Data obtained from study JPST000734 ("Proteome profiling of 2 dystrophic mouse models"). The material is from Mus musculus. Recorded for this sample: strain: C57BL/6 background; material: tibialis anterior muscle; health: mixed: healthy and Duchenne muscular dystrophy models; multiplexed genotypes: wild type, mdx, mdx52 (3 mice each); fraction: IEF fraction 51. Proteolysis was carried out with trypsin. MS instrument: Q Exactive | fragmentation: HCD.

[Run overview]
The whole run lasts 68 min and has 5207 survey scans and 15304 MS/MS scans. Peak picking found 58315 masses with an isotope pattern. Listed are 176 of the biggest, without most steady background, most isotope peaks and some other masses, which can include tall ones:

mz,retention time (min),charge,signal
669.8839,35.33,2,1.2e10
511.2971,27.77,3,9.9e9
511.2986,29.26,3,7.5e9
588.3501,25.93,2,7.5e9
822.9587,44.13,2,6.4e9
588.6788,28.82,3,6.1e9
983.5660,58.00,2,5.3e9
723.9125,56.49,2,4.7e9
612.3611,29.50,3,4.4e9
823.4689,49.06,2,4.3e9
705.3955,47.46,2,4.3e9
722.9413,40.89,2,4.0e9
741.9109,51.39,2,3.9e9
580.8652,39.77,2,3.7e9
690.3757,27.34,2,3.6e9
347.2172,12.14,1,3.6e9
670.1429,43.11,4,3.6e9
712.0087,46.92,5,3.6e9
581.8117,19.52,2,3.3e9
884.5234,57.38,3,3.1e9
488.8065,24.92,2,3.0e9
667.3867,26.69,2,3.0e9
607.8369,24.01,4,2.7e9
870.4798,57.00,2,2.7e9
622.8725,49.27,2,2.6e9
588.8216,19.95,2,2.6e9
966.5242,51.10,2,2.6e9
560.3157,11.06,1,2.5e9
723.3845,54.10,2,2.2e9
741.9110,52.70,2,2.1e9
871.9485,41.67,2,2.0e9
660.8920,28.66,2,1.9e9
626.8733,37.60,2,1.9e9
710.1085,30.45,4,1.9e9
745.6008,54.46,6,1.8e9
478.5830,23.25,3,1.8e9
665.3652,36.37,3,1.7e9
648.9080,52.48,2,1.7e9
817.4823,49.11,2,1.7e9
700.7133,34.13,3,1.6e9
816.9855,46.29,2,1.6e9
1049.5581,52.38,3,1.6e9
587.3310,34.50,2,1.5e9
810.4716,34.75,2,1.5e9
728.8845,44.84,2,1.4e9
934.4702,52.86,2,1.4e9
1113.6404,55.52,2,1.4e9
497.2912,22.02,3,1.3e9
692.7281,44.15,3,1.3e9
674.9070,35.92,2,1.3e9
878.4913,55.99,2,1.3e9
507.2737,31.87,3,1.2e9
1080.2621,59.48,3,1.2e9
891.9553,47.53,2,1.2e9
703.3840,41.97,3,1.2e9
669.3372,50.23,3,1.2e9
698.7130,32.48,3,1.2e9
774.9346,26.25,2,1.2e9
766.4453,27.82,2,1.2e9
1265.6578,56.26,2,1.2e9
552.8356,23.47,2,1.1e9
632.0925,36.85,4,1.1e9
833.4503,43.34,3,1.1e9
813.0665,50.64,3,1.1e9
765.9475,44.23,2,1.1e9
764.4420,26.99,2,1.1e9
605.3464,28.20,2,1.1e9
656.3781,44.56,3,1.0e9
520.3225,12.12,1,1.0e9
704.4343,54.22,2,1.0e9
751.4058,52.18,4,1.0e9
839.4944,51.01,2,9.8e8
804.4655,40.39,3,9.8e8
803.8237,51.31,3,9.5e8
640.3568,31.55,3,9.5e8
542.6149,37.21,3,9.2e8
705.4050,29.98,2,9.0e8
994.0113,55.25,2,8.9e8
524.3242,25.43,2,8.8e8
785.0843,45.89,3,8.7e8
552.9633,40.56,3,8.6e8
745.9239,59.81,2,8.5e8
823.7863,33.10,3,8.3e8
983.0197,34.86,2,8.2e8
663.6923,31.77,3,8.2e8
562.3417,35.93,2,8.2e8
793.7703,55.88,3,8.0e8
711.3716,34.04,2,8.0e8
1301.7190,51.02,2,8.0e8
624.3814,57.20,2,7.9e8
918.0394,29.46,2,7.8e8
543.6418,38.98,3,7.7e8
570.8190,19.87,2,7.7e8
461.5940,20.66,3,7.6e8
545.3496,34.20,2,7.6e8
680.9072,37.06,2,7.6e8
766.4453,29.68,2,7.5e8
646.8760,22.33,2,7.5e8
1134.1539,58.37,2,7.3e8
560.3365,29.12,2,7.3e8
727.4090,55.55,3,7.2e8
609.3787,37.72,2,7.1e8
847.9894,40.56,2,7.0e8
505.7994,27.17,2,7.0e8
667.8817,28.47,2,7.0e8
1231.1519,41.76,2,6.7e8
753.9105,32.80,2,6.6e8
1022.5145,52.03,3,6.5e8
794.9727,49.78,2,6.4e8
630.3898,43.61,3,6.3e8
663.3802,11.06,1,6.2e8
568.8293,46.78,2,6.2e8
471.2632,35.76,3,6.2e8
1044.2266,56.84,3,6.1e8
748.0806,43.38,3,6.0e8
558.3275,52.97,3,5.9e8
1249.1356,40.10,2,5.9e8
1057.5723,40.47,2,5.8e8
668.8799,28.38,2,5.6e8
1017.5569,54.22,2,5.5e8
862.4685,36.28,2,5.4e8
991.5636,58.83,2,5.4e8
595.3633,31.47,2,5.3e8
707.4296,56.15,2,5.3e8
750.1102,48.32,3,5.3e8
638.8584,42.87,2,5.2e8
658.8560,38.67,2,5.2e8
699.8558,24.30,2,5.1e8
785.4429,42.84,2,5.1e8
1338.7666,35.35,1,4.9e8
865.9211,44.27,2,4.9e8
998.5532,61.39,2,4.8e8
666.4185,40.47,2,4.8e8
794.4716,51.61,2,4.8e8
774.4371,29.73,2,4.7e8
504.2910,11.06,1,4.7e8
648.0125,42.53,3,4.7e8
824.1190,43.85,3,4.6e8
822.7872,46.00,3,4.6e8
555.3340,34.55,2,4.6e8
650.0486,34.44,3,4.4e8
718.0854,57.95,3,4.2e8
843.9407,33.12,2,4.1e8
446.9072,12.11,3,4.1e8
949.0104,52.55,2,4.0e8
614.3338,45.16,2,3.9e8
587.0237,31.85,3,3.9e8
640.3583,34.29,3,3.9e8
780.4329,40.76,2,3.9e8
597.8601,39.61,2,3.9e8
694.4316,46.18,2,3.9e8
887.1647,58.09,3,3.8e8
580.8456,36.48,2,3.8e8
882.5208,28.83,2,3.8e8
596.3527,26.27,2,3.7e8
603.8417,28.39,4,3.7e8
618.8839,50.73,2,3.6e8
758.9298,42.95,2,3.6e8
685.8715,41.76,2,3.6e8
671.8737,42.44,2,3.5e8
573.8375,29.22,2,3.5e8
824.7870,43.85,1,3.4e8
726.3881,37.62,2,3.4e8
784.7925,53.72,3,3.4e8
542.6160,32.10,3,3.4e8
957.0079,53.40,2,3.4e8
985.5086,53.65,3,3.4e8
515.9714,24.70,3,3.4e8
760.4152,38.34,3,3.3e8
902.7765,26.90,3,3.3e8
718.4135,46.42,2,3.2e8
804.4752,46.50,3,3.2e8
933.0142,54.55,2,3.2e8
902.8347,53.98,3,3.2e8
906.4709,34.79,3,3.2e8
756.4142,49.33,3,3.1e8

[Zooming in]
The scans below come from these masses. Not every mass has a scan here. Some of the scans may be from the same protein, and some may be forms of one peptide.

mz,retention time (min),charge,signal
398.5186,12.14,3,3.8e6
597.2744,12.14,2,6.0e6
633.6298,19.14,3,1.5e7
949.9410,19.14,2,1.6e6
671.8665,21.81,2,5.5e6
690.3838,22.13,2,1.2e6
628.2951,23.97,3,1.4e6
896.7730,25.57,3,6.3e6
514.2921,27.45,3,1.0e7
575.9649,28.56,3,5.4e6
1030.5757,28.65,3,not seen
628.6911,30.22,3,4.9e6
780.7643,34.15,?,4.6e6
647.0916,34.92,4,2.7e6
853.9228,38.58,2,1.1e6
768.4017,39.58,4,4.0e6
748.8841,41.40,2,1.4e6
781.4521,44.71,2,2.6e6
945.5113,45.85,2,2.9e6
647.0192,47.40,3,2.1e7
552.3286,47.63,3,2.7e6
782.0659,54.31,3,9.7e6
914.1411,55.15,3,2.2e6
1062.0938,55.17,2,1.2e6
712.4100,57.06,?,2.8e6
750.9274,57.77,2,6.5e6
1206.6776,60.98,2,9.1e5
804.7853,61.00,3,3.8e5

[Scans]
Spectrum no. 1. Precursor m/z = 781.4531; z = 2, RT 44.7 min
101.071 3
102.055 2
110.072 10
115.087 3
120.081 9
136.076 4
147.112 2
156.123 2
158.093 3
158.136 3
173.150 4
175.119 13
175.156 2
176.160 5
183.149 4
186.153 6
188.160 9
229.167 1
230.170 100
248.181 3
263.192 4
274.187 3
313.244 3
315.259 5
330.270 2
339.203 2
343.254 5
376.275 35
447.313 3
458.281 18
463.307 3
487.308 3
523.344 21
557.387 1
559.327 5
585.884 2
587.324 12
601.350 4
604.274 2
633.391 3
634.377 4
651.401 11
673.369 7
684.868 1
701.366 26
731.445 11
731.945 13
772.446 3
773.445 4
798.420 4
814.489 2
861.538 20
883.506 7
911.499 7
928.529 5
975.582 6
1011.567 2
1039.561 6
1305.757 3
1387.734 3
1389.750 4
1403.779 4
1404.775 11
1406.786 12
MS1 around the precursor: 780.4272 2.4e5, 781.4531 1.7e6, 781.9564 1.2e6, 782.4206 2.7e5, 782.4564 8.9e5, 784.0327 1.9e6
Top candidate: (tmt)-K(succ)ENPLQFK(tmt) [90%]
From: Radixin (Rdx, P26043)
Interpreted peaks: imm(Q) (101.071) | imm(E) (102.055) | imm(F) (120.081) | intact tag (230.170) | internal PLQ (339.203) | y1 (376.275) | b1 (458.281) | y2 (523.344) | a2 (559.327) | b2 (587.324) | y3-H2O (633.391) | y3-NH3 (634.377) | y3 (651.401) | a3 (673.369) | b3 (701.366) | p-H2O^2+ (772.446) | b4 (798.420) | y5 (861.538) | a5 (883.506) | b5 (911.499) | y6 (975.582) | a6 (1011.567) | b6 (1039.561)

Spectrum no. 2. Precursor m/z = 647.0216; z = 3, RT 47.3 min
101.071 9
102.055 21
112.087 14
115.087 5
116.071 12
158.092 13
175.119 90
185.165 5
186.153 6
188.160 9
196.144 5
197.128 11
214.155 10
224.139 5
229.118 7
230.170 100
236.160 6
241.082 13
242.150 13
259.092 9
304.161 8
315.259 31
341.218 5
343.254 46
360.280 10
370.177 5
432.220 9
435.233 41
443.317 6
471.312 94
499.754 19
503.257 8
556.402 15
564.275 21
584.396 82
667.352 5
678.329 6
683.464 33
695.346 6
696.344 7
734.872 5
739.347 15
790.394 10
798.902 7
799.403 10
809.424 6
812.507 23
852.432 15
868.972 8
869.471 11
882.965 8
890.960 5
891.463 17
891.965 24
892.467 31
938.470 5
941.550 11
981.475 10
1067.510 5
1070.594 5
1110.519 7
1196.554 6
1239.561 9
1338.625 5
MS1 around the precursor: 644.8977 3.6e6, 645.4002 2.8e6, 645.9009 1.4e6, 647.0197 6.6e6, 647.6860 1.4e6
Top candidate: (tmt)-IQLVEEELD(-h2o)RAQER [85%]
From: Tropomyosin alpha-1 chain (Tpm1, P58771) (or a close relative)
Interpreted peaks: imm(Q) (101.071) | imm(E) (102.055) | imm(R-NH3) (112.087) | y1-NH3 (158.092) | y1 (175.119) | internal QL-CO (214.155) | internal VE (229.118) | intact tag (230.170) | internal EE-H2O (241.082) | internal QL (242.150) | internal EE (259.092) | y2 (304.161) | a1 (315.259) | internal QLV (341.218) | b1 (343.254) | y6-NH3^2+ (370.177) | y3 (432.220) | y7^2+ (435.233) | a2 (443.317) | b2 (471.312) | y8^2+ (499.754) | y4 (503.257) | a3 (556.402) | y9^2+ (564.275) | b3 (584.396) | y11^2+ (678.329) | b4 (683.464) | y12^2+ (734.872) | y6-NH3 (739.347) | y13-NH3^2+ (790.394) | y13^2+ (798.902) | y13^2+ isotope (799.403) | b5 (812.507) | y7-NH3 (852.432) | b13^2+ (882.965) | b6 (941.550) | y8-NH3 (981.475) | b7 (1070.594) | y9-NH3 (1110.519) | y10-NH3 (1239.561) | y11-NH3 (1338.625)

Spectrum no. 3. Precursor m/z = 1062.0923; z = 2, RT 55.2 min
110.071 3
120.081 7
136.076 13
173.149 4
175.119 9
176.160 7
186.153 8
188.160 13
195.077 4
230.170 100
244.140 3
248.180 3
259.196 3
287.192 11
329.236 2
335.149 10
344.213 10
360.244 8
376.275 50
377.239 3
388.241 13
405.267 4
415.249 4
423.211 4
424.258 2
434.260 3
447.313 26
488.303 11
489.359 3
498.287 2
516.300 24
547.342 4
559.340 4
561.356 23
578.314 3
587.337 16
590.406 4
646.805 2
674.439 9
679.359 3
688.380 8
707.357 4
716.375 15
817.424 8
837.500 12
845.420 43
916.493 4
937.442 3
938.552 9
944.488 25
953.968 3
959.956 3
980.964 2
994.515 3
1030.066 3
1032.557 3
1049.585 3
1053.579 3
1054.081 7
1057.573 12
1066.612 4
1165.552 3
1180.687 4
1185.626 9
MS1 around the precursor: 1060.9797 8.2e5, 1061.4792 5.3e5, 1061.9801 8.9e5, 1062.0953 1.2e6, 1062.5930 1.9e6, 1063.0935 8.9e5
Top candidate: (tmt)-GTQAEEVLQTYLNAK(tmt) [99%]
From: Guanylate-binding protein 5 (Gbp5, Q8CFB4)
Interpreted peaks: imm(Y) (136.076) | intact tag (230.170) | a1 (259.196) | b1 (287.192) | a2 (360.244) | y1 (376.275) | b2 (388.241) | y2 (447.313) | a3 (488.303) | b3-H2O (498.287) | b3 (516.300) | a4 (559.340) | y3 (561.356) | b4 (587.337) | y4 (674.439) | a5 (688.380) | b5 (716.375) | a6 (817.424) | y5 (837.500) | b6 (845.420) | a7 (916.493) | y6 (938.552) | b7 (944.488) | y7-NH3 (1049.585) | p-NH3^2+ (1053.579) | b8 (1057.573) | y7 (1066.612) | b9 (1185.626)

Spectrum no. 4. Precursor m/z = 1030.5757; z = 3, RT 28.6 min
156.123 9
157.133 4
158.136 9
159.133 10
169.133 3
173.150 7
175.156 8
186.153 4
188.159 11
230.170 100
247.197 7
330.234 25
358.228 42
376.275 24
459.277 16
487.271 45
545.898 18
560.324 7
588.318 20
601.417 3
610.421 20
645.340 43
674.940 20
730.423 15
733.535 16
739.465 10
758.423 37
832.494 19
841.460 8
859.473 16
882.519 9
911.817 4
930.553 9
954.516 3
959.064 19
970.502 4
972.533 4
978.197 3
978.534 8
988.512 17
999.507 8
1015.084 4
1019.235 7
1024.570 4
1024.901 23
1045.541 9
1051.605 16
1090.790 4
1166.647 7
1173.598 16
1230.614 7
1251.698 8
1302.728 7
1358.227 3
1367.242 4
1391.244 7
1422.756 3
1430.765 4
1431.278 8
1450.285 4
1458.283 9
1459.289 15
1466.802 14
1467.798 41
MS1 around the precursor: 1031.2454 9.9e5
Top candidate: (tmt)-QETGITEGQGPVGEEEEK(tmt)K(tmt)K(tmt) [99%]
From: Density-regulated protein (Denr, Q9CQJ6)
Interpreted peaks: intact tag (230.170) | a1 (330.234) | b1 (358.228) | y1 (376.275) | a2 (459.277) | b2 (487.271) | y3^2+ (545.898) | a3 (560.324) | b3 (588.318) | y4-H2O^2+ (601.417) | y4^2+ (610.421) | b4 (645.340) | y5^2+ (674.940) | y2 (733.535) | y6^2+ (739.465) | b5 (758.423) | y8^2+ (832.494) | b6-H2O (841.460) | b6 (859.473) | y10^2+ (930.553) | y11^2+ (959.064) | b7-H2O (970.502) | b7 (988.512) | p-H2O^3+ (1024.570) | p-NH3^3+ (1024.901) | b8 (1045.541) | y13^2+ (1051.605) | y3 (1090.790) | y15^2+ (1166.647) | b9 (1173.598) | b10 (1230.614) | y17^2+ (1251.698) | y19-NH3^2+ (1358.227)

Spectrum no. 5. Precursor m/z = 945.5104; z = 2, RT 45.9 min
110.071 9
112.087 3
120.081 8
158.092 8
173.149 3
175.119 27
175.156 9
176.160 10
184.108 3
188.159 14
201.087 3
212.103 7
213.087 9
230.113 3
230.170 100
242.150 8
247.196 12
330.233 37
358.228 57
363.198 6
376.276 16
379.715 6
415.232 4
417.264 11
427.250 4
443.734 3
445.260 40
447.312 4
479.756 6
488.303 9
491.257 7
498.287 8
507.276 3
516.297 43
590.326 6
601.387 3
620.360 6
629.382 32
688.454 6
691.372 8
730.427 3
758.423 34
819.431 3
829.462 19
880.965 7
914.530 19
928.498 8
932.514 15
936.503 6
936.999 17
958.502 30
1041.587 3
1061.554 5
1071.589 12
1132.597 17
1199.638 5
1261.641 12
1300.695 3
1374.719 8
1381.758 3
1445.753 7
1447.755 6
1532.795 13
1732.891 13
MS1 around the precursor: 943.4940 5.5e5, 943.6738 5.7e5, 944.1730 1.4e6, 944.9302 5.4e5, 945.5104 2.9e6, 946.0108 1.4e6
Top candidate: (tmt)-QSALEAELQTVQTSR [99%]
From: Utrophin (Utrn, E9Q6R7)
Interpreted peaks: imm(R-NH3) (112.087) | y1-NH3 (158.092) | y1 (175.119) | internal EA (201.087) | internal QT-H2O (212.103) | internal QT (230.113) | intact tag (230.170) | internal LQ (242.150) | a1 (330.233) | b1 (358.228) | y3 (363.198) | a2 (417.264) | b2-H2O (427.250) | b2 (445.260) | a3 (488.303) | y4 (491.257) | b3-H2O (498.287) | b3 (516.297) | y5 (590.326) | a4 (601.387) | b4 (629.382) | y6 (691.372) | a5 (730.427) | b5 (758.423) | y7 (819.431) | b6 (829.462) | y8 (932.514) | p-H2O^2+ (936.503) | p-NH3^2+ (936.999) | b7 (958.502) | y9 (1061.554) | b8 (1071.589) | y10 (1132.597) | b9 (1199.638) | y11 (1261.641) | b10 (1300.695) | y12 (1374.719) | b11-H2O (1381.758) | y13 (1445.753) | y14 (1532.795)

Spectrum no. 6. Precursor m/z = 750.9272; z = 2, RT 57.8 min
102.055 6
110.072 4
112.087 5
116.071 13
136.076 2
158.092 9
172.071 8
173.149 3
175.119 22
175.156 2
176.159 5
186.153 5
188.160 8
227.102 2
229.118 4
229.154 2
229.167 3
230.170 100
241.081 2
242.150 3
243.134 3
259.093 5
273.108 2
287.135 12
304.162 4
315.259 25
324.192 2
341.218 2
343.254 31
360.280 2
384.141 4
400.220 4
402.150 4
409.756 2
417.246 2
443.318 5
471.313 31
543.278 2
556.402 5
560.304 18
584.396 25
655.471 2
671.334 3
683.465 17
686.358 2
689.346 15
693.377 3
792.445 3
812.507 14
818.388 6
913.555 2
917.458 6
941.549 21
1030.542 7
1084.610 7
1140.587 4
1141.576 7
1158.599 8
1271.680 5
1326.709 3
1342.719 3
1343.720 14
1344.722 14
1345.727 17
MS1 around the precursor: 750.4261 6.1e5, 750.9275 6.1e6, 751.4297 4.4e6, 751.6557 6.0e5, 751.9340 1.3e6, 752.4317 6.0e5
Top candidate: none found

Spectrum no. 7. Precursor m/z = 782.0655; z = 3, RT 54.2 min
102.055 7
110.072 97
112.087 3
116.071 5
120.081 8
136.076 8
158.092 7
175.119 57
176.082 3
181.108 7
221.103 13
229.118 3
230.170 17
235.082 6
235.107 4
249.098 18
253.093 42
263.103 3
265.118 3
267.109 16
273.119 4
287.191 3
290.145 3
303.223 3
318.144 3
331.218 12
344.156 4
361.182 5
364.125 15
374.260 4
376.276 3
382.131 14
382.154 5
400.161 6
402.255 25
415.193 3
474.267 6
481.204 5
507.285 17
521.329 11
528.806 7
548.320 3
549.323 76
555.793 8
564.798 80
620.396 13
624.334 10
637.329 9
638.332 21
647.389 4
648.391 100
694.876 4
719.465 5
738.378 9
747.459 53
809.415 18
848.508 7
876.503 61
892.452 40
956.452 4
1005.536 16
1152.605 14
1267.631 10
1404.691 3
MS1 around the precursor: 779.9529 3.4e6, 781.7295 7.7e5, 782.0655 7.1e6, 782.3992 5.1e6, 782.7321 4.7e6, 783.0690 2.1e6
Top candidate: (tmt)-TAFVVEHDFIM(ox)ATYLADR [99%]
From: ATP-binding cassette sub-family E member 1 (Abce1, P61222)
Interpreted peaks: imm(E) (102.055) | imm(H) (110.072) | imm(R-NH3) (112.087) | imm(F) (120.081) | imm(Y) (136.076) | y1-NH3 (158.092) | y1 (175.119) | internal VE (229.118) | intact tag (230.170) | internal DF-CO (235.107) | internal EH-H2O (249.098) | internal HD (253.093) | internal DF (263.103) | internal TY (265.118) | internal EH (267.109) | y2-NH3 (273.119) | y2 (290.145) | a1 (303.223) | b1 (331.218) | y3-NH3 (344.156) | y3 (361.182) | a2 (374.260) | internal HDF (400.161) | b2 (402.255) | y4 (474.267) | internal VEHD (481.204) | b7^2+ (507.285) | a3 (521.329) | b3 (549.323) | b8-H2O^2+ (555.793) | b8^2+ (564.798) | a4 (620.396) | y5 (637.329) | b9^2+ (638.332) | b4 (648.391) | b10^2+ (694.876) | a5 (719.465) | y6 (738.378) | b5 (747.459) | y7 (809.415) | a6 (848.508) | b6 (876.503) | y8-CH4SO (892.452) | y8 (956.452) | y9-CH4SO (1005.536) | y10-CH4SO (1152.605) | y11-CH4SO (1267.631) | y12-CH4SO (1404.691)

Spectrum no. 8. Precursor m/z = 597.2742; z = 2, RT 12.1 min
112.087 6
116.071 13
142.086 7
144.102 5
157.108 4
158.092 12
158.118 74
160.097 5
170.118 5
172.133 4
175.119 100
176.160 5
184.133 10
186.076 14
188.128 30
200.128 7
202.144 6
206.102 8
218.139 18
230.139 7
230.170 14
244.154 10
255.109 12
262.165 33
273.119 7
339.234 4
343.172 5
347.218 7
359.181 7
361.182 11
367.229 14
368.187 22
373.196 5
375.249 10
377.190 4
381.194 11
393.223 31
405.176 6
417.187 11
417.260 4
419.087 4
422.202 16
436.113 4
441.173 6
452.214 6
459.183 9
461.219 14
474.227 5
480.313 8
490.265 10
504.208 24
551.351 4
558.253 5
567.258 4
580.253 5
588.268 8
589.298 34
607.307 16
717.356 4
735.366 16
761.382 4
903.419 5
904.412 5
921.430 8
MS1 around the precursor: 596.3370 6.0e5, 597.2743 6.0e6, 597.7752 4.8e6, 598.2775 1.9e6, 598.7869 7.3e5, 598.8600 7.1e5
Top candidate: (tmt)-HIAEDADR and a calcium ion in place of two protons (+37.947 Da), position not fixed by the fragments [90%]
From: Tropomyosin alpha-1 chain (Tpm1, P58771)
Interpreted peaks: imm(R-NH3) (112.087) | y1-H2O (157.108) | y1-NH3 (158.092) | y1 (175.119) | intact tag (230.170) | y2-NH3 (273.119) | a1 (339.234) | y3-H2O (343.172) | y3 (361.182) | b1 (367.229) | b5^2+ (417.187) | y4-NH3 (459.183) | b2 (480.313) | b3 (551.351) | p-H2O^2+ (588.268) | b6 (904.412)

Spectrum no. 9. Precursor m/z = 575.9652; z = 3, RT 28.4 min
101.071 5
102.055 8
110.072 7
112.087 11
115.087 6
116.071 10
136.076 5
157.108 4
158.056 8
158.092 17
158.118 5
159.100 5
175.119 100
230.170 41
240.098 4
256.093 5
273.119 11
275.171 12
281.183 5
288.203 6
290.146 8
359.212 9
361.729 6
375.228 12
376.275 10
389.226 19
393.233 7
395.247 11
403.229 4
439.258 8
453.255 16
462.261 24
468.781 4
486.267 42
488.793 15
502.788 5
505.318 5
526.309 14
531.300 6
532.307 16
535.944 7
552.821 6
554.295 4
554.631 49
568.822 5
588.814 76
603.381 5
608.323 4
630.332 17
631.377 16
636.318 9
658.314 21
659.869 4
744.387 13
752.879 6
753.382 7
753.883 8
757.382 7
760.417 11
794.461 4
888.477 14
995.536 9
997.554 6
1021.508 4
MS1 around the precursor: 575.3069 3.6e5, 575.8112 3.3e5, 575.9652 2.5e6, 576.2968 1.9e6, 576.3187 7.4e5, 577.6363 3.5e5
Top candidate: (tmt)-YRVEQVGDM(ox)IDR [99%]
From: Exocyst complex component 7 (Exoc7, O35250)
Interpreted peaks: imm(Q) (101.071) | imm(E) (102.055) | imm(R-NH3) (112.087) | imm(Y) (136.076) | y1-H2O (157.108) | y1-NH3 (158.092) | y1 (175.119) | intact tag (230.170) | y2-NH3 (273.119) | b2^2+ (275.171) | y2 (290.146) | b4^2+ (389.226) | b1 (393.233) | y3 (403.229) | b5^2+ (453.255) | y4-CH4SO (486.267) | b6^2+ (502.788) | b7^2+ (531.300) | b2-NH3 (532.307) | p-CH4SO^3+ (554.631) | b8^2+ (588.814) | b3-NH3 (631.377) | y6-CH4SO (658.314) | y7-CH4SO (757.382) | b4-NH3 (760.417) | b5-NH3 (888.477)

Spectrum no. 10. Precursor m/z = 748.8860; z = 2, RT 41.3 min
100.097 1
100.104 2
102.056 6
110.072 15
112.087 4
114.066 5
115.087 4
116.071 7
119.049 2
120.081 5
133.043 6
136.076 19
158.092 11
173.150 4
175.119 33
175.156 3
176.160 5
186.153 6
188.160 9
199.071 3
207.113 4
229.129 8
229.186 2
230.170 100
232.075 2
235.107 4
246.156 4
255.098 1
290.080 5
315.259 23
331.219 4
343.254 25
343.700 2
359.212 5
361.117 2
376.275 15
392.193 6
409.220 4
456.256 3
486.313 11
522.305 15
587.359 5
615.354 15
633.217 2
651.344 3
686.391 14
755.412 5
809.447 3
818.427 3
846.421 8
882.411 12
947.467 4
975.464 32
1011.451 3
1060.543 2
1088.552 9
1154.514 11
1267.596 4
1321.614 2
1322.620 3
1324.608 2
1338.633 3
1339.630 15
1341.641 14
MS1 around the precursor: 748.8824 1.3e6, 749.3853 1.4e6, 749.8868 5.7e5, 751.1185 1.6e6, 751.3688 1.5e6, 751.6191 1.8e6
Top candidate: (tmt)-IE(me)EAC(cam)EIYAR [90%]
From: Alpha-soluble NSF attachment protein (Napa, Q9DB05)
Interpreted peaks: imm(E) (102.056) | imm(R-NH3) (112.087) | imm(C(cam)) (133.043) | imm(Y) (136.076) | y1-NH3 (158.092) | y1 (175.119) | internal YA-CO (207.113) | y2-NH3 (229.129) | intact tag (230.170) | internal AC(cam) (232.075) | internal YA (235.107) | y2 (246.156) | internal C(cam)E (290.080) | a1 (315.259) | b1 (343.254) | internal EAC(cam) (361.117) | y3-NH3 (392.193) | y3 (409.220) | b2 (486.313) | y4 (522.305) | a3 (587.359) | b3 (615.354) | y5 (651.344) | b4 (686.391) | a5 (818.427) | b5 (846.421) | y7 (882.411) | a6 (947.467) | b6 (975.464) | y8 (1011.451) | b7 (1088.552) | y9 (1154.514)

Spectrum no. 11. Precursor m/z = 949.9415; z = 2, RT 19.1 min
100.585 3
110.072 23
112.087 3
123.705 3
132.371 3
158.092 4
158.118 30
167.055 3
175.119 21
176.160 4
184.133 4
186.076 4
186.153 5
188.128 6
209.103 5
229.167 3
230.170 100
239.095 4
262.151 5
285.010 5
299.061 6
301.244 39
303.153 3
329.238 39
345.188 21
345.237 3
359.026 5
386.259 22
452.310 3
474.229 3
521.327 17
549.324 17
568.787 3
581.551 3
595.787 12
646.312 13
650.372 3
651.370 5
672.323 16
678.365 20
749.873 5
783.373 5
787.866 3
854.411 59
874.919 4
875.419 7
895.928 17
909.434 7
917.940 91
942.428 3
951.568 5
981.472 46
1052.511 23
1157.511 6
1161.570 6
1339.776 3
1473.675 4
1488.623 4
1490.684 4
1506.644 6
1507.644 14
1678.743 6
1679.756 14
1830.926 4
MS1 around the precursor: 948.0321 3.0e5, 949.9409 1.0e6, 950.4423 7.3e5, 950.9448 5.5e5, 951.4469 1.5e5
Top candidate: (tmt)-VGYETSDAHATEM(ox)SR [99%]
From: Xin actin-binding repeat-containing protein 2 (Xirp2, Q4U4S6)
Interpreted peaks: imm(H) (110.072) | imm(R-NH3) (112.087) | y1-NH3 (158.092) | y1 (175.119) | intact tag (230.170) | y2 (262.151) | a1 (301.244) | b1 (329.238) | y3-CH4SO (345.188) | b2 (386.259) | y4-CH4SO (474.229) | a3 (521.327) | b3 (549.324) | y6-CH4SO (646.312) | a4 (650.372) | b11-H2O^2+ (672.323) | b4 (678.365) | y7-CH4SO (783.373) | y8-CH4SO (854.411) | p-CH4SO^2+ (917.940) | b7 (981.472) | b8 (1052.511) | y11-CH4SO (1157.511) | b12 (1490.684) | y14-CH4SO (1506.644)

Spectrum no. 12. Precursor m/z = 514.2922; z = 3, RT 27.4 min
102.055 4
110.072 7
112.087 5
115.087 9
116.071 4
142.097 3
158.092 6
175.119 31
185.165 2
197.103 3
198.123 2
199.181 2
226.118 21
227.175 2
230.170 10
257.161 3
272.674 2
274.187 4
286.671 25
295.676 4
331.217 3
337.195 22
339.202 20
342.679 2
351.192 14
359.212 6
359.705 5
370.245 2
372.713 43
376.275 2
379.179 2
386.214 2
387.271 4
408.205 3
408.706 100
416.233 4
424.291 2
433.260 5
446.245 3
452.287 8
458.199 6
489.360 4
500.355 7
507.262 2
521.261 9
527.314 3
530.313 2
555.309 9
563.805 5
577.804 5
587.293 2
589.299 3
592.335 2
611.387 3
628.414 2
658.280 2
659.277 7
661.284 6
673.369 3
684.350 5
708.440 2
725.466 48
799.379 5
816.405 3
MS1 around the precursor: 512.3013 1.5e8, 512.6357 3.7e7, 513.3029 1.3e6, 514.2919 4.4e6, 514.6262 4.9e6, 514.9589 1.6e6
Top candidate: (tmt)-EGREDPQLLVR [99%]
From: Acetylcholinesterase (Ache, P21836)
Interpreted peaks: imm(E) (102.055) | imm(R-NH3) (112.087) | y1-NH3 (158.092) | y1 (175.119) | internal PQ-CO (198.123) | internal LL-CO (199.181) | internal PQ (226.118) | internal LL (227.175) | intact tag (230.170) | y2-NH3 (257.161) | y2 (274.187) | b3^2+ (286.671) | a1 (331.217) | internal PQL (339.202) | b4-NH3^2+ (342.679) | b4^2+ (351.192) | b1 (359.212) | y3-NH3 (370.245) | y3 (387.271) | b5^2+ (408.706) | b2 (416.233) | internal PQLL (452.287) | internal GRED (458.199) | y4 (500.355) | b7^2+ (521.261) | b3-NH3 (555.309) | b8^2+ (577.804) | y5-NH3 (611.387) | y5 (628.414) | b4-NH3 (684.350) | y6-NH3 (708.440) | y6 (725.466) | b5-NH3 (799.379) | b5 (816.405)

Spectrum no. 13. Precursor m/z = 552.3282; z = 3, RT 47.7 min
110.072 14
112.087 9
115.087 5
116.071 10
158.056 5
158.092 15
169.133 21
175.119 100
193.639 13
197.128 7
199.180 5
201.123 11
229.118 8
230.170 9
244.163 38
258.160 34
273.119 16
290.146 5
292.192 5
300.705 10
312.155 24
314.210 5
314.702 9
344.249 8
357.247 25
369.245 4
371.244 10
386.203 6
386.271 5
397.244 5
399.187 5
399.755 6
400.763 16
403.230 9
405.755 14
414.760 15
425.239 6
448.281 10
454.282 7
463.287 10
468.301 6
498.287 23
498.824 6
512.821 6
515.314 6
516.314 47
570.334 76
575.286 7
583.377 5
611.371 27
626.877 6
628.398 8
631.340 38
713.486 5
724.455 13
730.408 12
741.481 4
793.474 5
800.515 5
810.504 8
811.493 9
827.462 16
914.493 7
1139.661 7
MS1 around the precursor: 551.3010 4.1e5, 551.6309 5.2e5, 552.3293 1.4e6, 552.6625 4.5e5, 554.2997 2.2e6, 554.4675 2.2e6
Top candidate: (tmt)-REILSPVDIIDR [99%]
From: Phospholipid phosphatase 3 (Plpp3, Q99JY8)
Interpreted peaks: imm(R-NH3) (112.087) | y1-NH3 (158.092) | internal PV-CO (169.133) | y1 (175.119) | b1^2+ (193.639) | internal PV (197.128) | internal LS (201.123) | internal DI (229.118) | intact tag (230.170) | b2^2+ (258.160) | y2-NH3 (273.119) | y2 (290.146) | internal PVD (312.155) | b3^2+ (314.702) | b4^2+ (371.244) | y3-NH3 (386.203) | b1 (386.271) | internal LSPV (397.244) | internal SPVD (399.187) | y3 (403.230) | b5-H2O^2+ (405.755) | b5^2+ (414.760) | internal PVDI (425.239) | b6-H2O^2+ (454.282) | b6^2+ (463.287) | b2-NH3 (498.287) | b7^2+ (512.821) | b2 (515.314) | y4 (516.314) | b8^2+ (570.334) | b3-NH3 (611.371) | b9^2+ (626.877) | b3 (628.398) | y5 (631.340) | a4 (713.486) | b4-NH3 (724.455) | y6 (730.408) | b4 (741.481) | b5-H2O (810.504) | b5-NH3 (811.493) | y7 (827.462) | y8 (914.493) | b8 (1139.661)

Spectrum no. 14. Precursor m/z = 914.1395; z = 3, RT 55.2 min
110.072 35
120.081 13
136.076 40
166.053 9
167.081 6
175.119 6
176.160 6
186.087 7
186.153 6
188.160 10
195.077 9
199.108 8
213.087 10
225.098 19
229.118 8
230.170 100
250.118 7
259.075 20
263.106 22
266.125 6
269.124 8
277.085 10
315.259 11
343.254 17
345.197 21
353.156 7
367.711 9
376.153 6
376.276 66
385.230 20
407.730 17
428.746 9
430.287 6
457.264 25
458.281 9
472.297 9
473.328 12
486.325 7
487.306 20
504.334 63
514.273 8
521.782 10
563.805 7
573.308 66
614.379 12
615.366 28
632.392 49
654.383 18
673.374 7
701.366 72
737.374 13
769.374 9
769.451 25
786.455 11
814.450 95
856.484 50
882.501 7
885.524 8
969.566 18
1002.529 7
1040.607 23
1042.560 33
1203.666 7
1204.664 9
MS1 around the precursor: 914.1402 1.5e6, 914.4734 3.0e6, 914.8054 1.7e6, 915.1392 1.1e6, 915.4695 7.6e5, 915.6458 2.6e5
Top candidate: (tmt)-DLDQLVEM(ox)ANYYALSHQQK(tmt) [99%]
From: Sodium/calcium exchanger 3 (Slc8a3, S4R2P9)
Interpreted peaks: imm(H) (110.072) | imm(Y) (136.076) | internal AN (186.087) | internal SH (225.098) | internal LD (229.118) | intact tag (230.170) | internal EM(ox)-H2O (259.075) | internal HQ (266.125) | internal EM(ox) (277.085) | b1 (345.197) | internal SHQ (353.156) | internal VEM(ox) (376.153) | y1 (376.276) | y4^2+ (385.230) | y5^2+ (428.746) | a2 (430.287) | b2 (458.281) | y2-H2O (486.325) | y2-NH3 (487.306) | y2 (504.334) | b3 (573.308) | y3-H2O (614.379) | y3-NH3 (615.366) | y3 (632.392) | a4 (673.374) | b4 (701.366) | y4 (769.451) | a5 (786.455) | b5 (814.450) | y5 (856.484) | y6 (969.566) | y7 (1040.607) | b7 (1042.560) | y8 (1203.666) | y8 isotope (1204.664)

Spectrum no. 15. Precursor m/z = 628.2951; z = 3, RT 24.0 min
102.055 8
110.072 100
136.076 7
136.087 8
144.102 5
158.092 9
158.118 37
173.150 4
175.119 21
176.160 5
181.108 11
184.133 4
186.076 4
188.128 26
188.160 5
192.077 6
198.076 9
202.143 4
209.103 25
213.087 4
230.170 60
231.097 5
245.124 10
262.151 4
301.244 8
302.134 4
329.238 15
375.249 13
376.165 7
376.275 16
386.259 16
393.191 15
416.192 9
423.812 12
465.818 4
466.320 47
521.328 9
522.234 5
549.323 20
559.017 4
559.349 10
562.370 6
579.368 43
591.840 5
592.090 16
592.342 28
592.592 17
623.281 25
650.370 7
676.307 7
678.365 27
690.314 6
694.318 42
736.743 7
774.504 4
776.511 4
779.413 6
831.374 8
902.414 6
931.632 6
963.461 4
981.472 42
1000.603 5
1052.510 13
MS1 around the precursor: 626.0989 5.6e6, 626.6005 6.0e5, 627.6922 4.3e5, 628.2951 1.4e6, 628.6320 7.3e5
Compared with scan 11, the neutral mass is about 16.00 Da lighter. Recurring here: scan 11's b1, b2, b3, b4, b7, b8, y1 and y2.
Top candidate: (tmt)-VGYETSDAHATEMSR [90%]
From: Xin actin-binding repeat-containing protein 2 (Xirp2, Q4U4S6)
Interpreted peaks: imm(E) (102.055) | imm(H) (110.072) | imm(Y) (136.076) | y1-NH3 (158.092) | y1 (175.119) | internal AH-CO (181.108) | internal AH (209.103) | internal ET-H2O (213.087) | intact tag (230.170) | internal ET (231.097) | y2-NH3 (245.124) | y2 (262.151) | a1 (301.244) | internal ATE (302.134) | b1 (329.238) | y3-NH3 (376.165) | b2 (386.259) | y3 (393.191) | y7^2+ (416.192) | a3 (521.328) | y4 (522.234) | b3 (549.323) | y5 (623.281) | a4 (650.370) | y6-H2O (676.307) | b4 (678.365) | y6 (694.318) | b5 (779.413) | y7 (831.374) | y8 (902.414) | b7-H2O (963.461) | b7 (981.472) | b8 (1052.510)

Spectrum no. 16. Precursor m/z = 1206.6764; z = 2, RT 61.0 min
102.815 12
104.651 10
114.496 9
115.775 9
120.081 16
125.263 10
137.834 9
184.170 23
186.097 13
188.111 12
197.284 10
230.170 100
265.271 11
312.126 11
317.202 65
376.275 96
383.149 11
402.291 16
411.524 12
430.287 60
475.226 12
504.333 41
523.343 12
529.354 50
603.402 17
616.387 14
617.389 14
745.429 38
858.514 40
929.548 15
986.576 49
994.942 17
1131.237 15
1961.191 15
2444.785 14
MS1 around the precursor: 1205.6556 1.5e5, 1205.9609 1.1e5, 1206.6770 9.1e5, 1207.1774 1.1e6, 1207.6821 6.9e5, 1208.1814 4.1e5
Top candidate: (tmt)-SIVSELAGLLSAM(ox)EYVQK(tmt) [99%]
From: Signal transducer and activator of transcription 3 (Stat3, P42227)
Interpreted peaks: intact tag (230.170) | b1 (317.202) | y1 (376.275) | a2 (402.291) | b2 (430.287) | y2 (504.333) | b3 (529.354) | y3 (603.402) | b4 (616.387) | b5 (745.429) | b6 (858.514) | b7 (929.548) | b8 (986.576)

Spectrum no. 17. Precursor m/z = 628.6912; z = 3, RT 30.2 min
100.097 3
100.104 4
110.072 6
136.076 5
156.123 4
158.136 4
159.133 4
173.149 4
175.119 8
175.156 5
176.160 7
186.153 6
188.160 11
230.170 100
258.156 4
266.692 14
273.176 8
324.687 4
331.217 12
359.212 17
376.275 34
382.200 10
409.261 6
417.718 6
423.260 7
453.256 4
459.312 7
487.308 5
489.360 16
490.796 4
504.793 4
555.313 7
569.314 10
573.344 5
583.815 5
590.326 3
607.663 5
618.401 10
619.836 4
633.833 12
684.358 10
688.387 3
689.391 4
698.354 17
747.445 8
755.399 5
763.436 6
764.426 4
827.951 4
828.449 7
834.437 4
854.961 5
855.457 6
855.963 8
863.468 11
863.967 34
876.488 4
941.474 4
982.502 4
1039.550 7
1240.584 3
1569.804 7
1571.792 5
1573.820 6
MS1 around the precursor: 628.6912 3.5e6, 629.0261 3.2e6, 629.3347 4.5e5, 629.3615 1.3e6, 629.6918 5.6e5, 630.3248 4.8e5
Top candidate: no peptide assigned

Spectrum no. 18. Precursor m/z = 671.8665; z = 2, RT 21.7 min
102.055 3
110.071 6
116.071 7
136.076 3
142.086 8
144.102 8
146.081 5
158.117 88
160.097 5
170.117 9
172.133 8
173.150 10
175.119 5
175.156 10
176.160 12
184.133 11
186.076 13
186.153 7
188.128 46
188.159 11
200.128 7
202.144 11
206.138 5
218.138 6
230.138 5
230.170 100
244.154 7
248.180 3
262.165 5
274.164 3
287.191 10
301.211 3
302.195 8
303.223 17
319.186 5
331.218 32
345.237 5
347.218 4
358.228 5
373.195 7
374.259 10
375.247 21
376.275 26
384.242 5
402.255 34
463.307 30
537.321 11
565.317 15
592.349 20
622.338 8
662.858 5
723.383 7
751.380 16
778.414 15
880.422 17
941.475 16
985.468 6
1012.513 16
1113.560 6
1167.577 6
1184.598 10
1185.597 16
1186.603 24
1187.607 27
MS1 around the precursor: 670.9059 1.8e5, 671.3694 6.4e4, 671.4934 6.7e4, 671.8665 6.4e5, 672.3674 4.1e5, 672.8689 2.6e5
Top candidate: (tmt)-TAYGEESK(tmt) [99%]
From: Immunoglobulin-like and fibronectin type III domain-containing protein 1 (Igfn1, Q3KNY0)
Interpreted peaks: imm(E) (102.055) | imm(Y) (136.076) | intact tag (230.170) | a1 (303.223) | b1 (331.218) | a2 (374.259) | y1 (376.275) | b2-H2O (384.242) | b2 (402.255) | y2 (463.307) | a3 (537.321) | b3 (565.317) | y3 (592.349) | b4 (622.338) | p-H2O^2+ (662.858) | a5 (723.383) | b5 (751.380) | y5 (778.414) | b6 (880.422) | y6 (941.475) | y7 (1012.513)

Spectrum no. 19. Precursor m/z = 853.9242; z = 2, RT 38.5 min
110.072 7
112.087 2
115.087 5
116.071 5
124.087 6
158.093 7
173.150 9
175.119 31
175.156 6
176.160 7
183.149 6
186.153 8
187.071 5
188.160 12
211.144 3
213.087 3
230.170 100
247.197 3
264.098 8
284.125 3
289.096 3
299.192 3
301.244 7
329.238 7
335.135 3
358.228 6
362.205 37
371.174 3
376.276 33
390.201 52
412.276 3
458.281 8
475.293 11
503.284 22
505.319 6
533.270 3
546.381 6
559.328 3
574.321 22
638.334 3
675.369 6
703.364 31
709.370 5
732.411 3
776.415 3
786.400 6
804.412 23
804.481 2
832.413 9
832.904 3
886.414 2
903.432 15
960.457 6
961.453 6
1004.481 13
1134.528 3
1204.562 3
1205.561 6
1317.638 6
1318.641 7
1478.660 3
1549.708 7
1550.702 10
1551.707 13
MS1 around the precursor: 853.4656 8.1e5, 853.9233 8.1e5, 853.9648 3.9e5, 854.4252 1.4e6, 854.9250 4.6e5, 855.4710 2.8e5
Top candidate: (tmt)-C(cam)LAETPLC(cam)GATER [99%]
From: PDZ domain-containing protein 8 (Pdzd8, B9EJ80)
Interpreted peaks: imm(R-NH3) (112.087) | y1-NH3 (158.093) | y1 (175.119) | internal PL-CO (183.149) | internal PL (211.144) | intact tag (230.170) | internal C(cam)GA (289.096) | a1 (362.205) | internal PLC(cam) (371.174) | b1 (390.201) | a2 (475.293) | b2 (503.284) | y5 (533.270) | b3 (574.321) | a4 (675.369) | b4 (703.364) | a5 (776.415) | b5-H2O (786.400) | b5 (804.412) | y8-NH3 (886.414) | y8 (903.432) | y9 (1004.481) | y11 (1204.562) | y12 (1317.638) | y12 isotope (1318.641)

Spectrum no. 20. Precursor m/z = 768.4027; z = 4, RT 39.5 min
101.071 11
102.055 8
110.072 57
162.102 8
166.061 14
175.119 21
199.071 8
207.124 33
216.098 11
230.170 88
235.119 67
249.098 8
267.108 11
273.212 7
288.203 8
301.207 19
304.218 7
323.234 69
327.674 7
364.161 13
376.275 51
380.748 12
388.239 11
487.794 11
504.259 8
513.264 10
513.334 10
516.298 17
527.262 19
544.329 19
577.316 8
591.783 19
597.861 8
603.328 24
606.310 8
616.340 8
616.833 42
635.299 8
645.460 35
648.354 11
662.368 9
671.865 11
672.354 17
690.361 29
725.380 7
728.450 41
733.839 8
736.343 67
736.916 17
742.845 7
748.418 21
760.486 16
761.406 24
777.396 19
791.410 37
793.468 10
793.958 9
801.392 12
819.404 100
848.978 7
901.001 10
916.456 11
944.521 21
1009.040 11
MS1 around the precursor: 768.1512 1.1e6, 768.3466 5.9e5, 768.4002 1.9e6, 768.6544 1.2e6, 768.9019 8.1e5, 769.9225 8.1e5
Top candidate: (tmt)-ASQSSEPHESSQLLQQEVDDLRK(tmt) at M+1 [99%]
From: Thyroid hormone receptor interactor 11 (Trip11, B2RY51)
Interpreted peaks: imm(Q) (101.071) | imm(E) (102.055) | imm(H) (110.072) | internal PH-CO (207.124) | internal SQ (216.098) | intact tag (230.170) | internal PH (235.119) | internal HE-H2O (249.098) | internal HE (267.108) | a1 (273.212) | b1 (301.207) | y3^2+ (323.234) | internal EPH (364.161) | y1 (376.275) | y4^2+ (380.748) | b2 (388.239) | y6^2+ (487.794) | b3 (516.298) | b8^2+ (527.262) | b9^2+ (591.783) | b4 (603.328) | y8^2+ (616.340) | b10^2+ (635.299) | y3 (645.460) | a5 (662.368) | y9-NH3^2+ (671.865) | b5-H2O (672.354) | b5 (690.361) | b12-H2O^2+ (733.839) | y10^2+ (736.916) | b12^2+ (742.845) | y4 (760.486) | a6 (791.410) | b6-H2O (801.392) | b6 (819.404) | y12-NH3^2+ (848.978) | y13^2+ (901.001) | b7 (916.456) | y14^2+ (944.521) | y15^2+ (1009.040)

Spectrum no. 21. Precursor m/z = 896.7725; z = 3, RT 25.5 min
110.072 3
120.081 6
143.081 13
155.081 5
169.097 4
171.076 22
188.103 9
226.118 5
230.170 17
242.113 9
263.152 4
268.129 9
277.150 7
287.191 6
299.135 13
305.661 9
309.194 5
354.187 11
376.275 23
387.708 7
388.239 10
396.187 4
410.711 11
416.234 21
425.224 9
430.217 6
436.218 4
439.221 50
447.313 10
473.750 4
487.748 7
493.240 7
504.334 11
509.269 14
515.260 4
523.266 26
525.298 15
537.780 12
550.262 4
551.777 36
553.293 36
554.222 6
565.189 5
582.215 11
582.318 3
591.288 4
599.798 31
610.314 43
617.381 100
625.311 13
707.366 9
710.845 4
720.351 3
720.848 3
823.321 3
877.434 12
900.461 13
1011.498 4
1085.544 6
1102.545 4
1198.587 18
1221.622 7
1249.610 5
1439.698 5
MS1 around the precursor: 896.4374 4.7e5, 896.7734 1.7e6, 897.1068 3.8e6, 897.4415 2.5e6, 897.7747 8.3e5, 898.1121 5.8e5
Top candidate: (tmt)-GSGEPAEQSHFMEDGTARQRLR [25%]
Interpreted peaks: imm(H) (110.072) | imm(F) (120.081) | intact tag (230.170) | b1 (287.191)

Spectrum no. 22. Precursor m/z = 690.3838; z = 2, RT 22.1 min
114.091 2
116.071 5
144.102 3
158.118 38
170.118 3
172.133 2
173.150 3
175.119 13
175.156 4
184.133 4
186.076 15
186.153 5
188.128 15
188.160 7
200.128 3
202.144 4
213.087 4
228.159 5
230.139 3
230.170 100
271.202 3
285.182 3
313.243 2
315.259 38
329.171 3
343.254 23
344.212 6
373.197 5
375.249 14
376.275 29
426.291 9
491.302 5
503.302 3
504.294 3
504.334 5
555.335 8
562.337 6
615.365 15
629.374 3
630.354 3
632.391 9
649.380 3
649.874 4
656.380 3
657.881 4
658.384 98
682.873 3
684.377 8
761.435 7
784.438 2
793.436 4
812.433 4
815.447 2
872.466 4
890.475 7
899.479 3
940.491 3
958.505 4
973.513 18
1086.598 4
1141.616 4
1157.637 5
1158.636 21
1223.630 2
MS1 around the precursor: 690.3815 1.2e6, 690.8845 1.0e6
Top candidate: (tmt)-IM(ox)EEQQK(tmt) [99%]
From: N-alpha-acetyltransferase 35, NatC auxiliary subunit (Naa35, Q6PHQ8)
Interpreted peaks: intact tag (230.170) | a1 (315.259) | b1 (343.254) | y1 (376.275) | b2-CH4SO (426.291) | y2 (504.334) | b3-CH4SO (555.335) | y3-NH3 (615.365) | y3 (632.391) | p-CH4SO^2+ (658.384) | b4-CH4SO (684.377) | y4 (761.435) | b5-CH4SO (812.433) | y5-H2O (872.466) | y5 (890.475) | b6-CH4SO (940.491) | y6-CH4SO (973.513)

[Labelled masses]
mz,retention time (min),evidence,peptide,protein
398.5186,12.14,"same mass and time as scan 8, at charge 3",(tmt)-HIAEDADR with a calcium ion in place of two protons (+37.947 Da) (unlocalised),Tpm1
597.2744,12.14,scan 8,(tmt)-HIAEDADR with a calcium ion in place of two protons (+37.947 Da); the site is not settled,Tpm1
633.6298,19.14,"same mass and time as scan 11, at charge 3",(tmt)-VGYETSDAHATEM(ox)SR,Xirp2
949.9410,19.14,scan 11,(tmt)-VGYETSDAHATEM(ox)SR,Xirp2
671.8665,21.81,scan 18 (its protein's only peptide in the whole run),(tmt)-TAYGEESK(tmt),Igfn1 (rests on one peptide)
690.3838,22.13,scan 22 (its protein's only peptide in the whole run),(tmt)-IM(ox)EEQQK(tmt),Naa35 (rests on one peptide)
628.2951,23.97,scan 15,(tmt)-VGYETSDAHATEMSR,Xirp2
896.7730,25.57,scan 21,(tmt)-GSGEPAEQSHFMEDGTARQRLR (only a guess),-
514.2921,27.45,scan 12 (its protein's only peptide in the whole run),(tmt)-EGREDPQLLVR,Ache (rests on one peptide)
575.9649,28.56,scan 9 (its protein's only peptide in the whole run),(tmt)-YRVEQVGDM(ox)IDR,Exoc7 (rests on one peptide)
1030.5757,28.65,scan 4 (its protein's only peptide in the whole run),(tmt)-QETGITEGQGPVGEEEEK(tmt)K(tmt)K(tmt),Denr (rests on one peptide)
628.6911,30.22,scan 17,not assigned,-
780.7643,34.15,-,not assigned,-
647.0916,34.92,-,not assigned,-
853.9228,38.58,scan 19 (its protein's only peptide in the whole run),(tmt)-C(cam)LAETPLC(cam)GATER,Pdzd8 (rests on one peptide)
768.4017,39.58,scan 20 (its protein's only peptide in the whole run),(tmt)-ASQSSEPHESSQLLQQEVDDLRK(tmt) at M+1,Trip11 (rests on one peptide)
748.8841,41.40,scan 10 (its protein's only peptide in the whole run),(tmt)-IE(me)EAC(cam)EIYAR,Napa (rests on one peptide)
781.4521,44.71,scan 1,(tmt)-K(succ)ENPLQFK(tmt),Rdx
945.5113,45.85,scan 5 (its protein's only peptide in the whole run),(tmt)-QSALEAELQTVQTSR,Utrn (rests on one peptide)
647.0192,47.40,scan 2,(tmt)-IQLVEEELD(-h2o)RAQER,Tpm1 (or a close relative)
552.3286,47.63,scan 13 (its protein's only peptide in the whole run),(tmt)-REILSPVDIIDR,Plpp3 (rests on one peptide)
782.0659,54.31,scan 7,(tmt)-TAFVVEHDFIM(ox)ATYLADR,Abce1
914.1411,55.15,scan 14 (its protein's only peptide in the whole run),(tmt)-DLDQLVEM(ox)ANYYALSHQQK(tmt),Slc8a3 (rests on one peptide)
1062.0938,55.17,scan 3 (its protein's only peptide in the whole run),(tmt)-GTQAEEVLQTYLNAK(tmt),Gbp5 (rests on one peptide)
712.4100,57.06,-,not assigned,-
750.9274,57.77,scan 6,not assigned,-
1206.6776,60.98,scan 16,(tmt)-SIVSELAGLLSAM(ox)EYVQK(tmt),Stat3
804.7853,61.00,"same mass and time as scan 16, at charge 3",(tmt)-SIVSELAGLLSAM(ox)EYVQK(tmt),Stat3

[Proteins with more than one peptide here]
- Scans 2 and 8: 2 peptides of Tropomyosin alpha-1 chain (Tpm1, P58771). These scans cover residues 92-105 and 153-160 of its 284 residues. 1 of the peptides could also come from a close relative.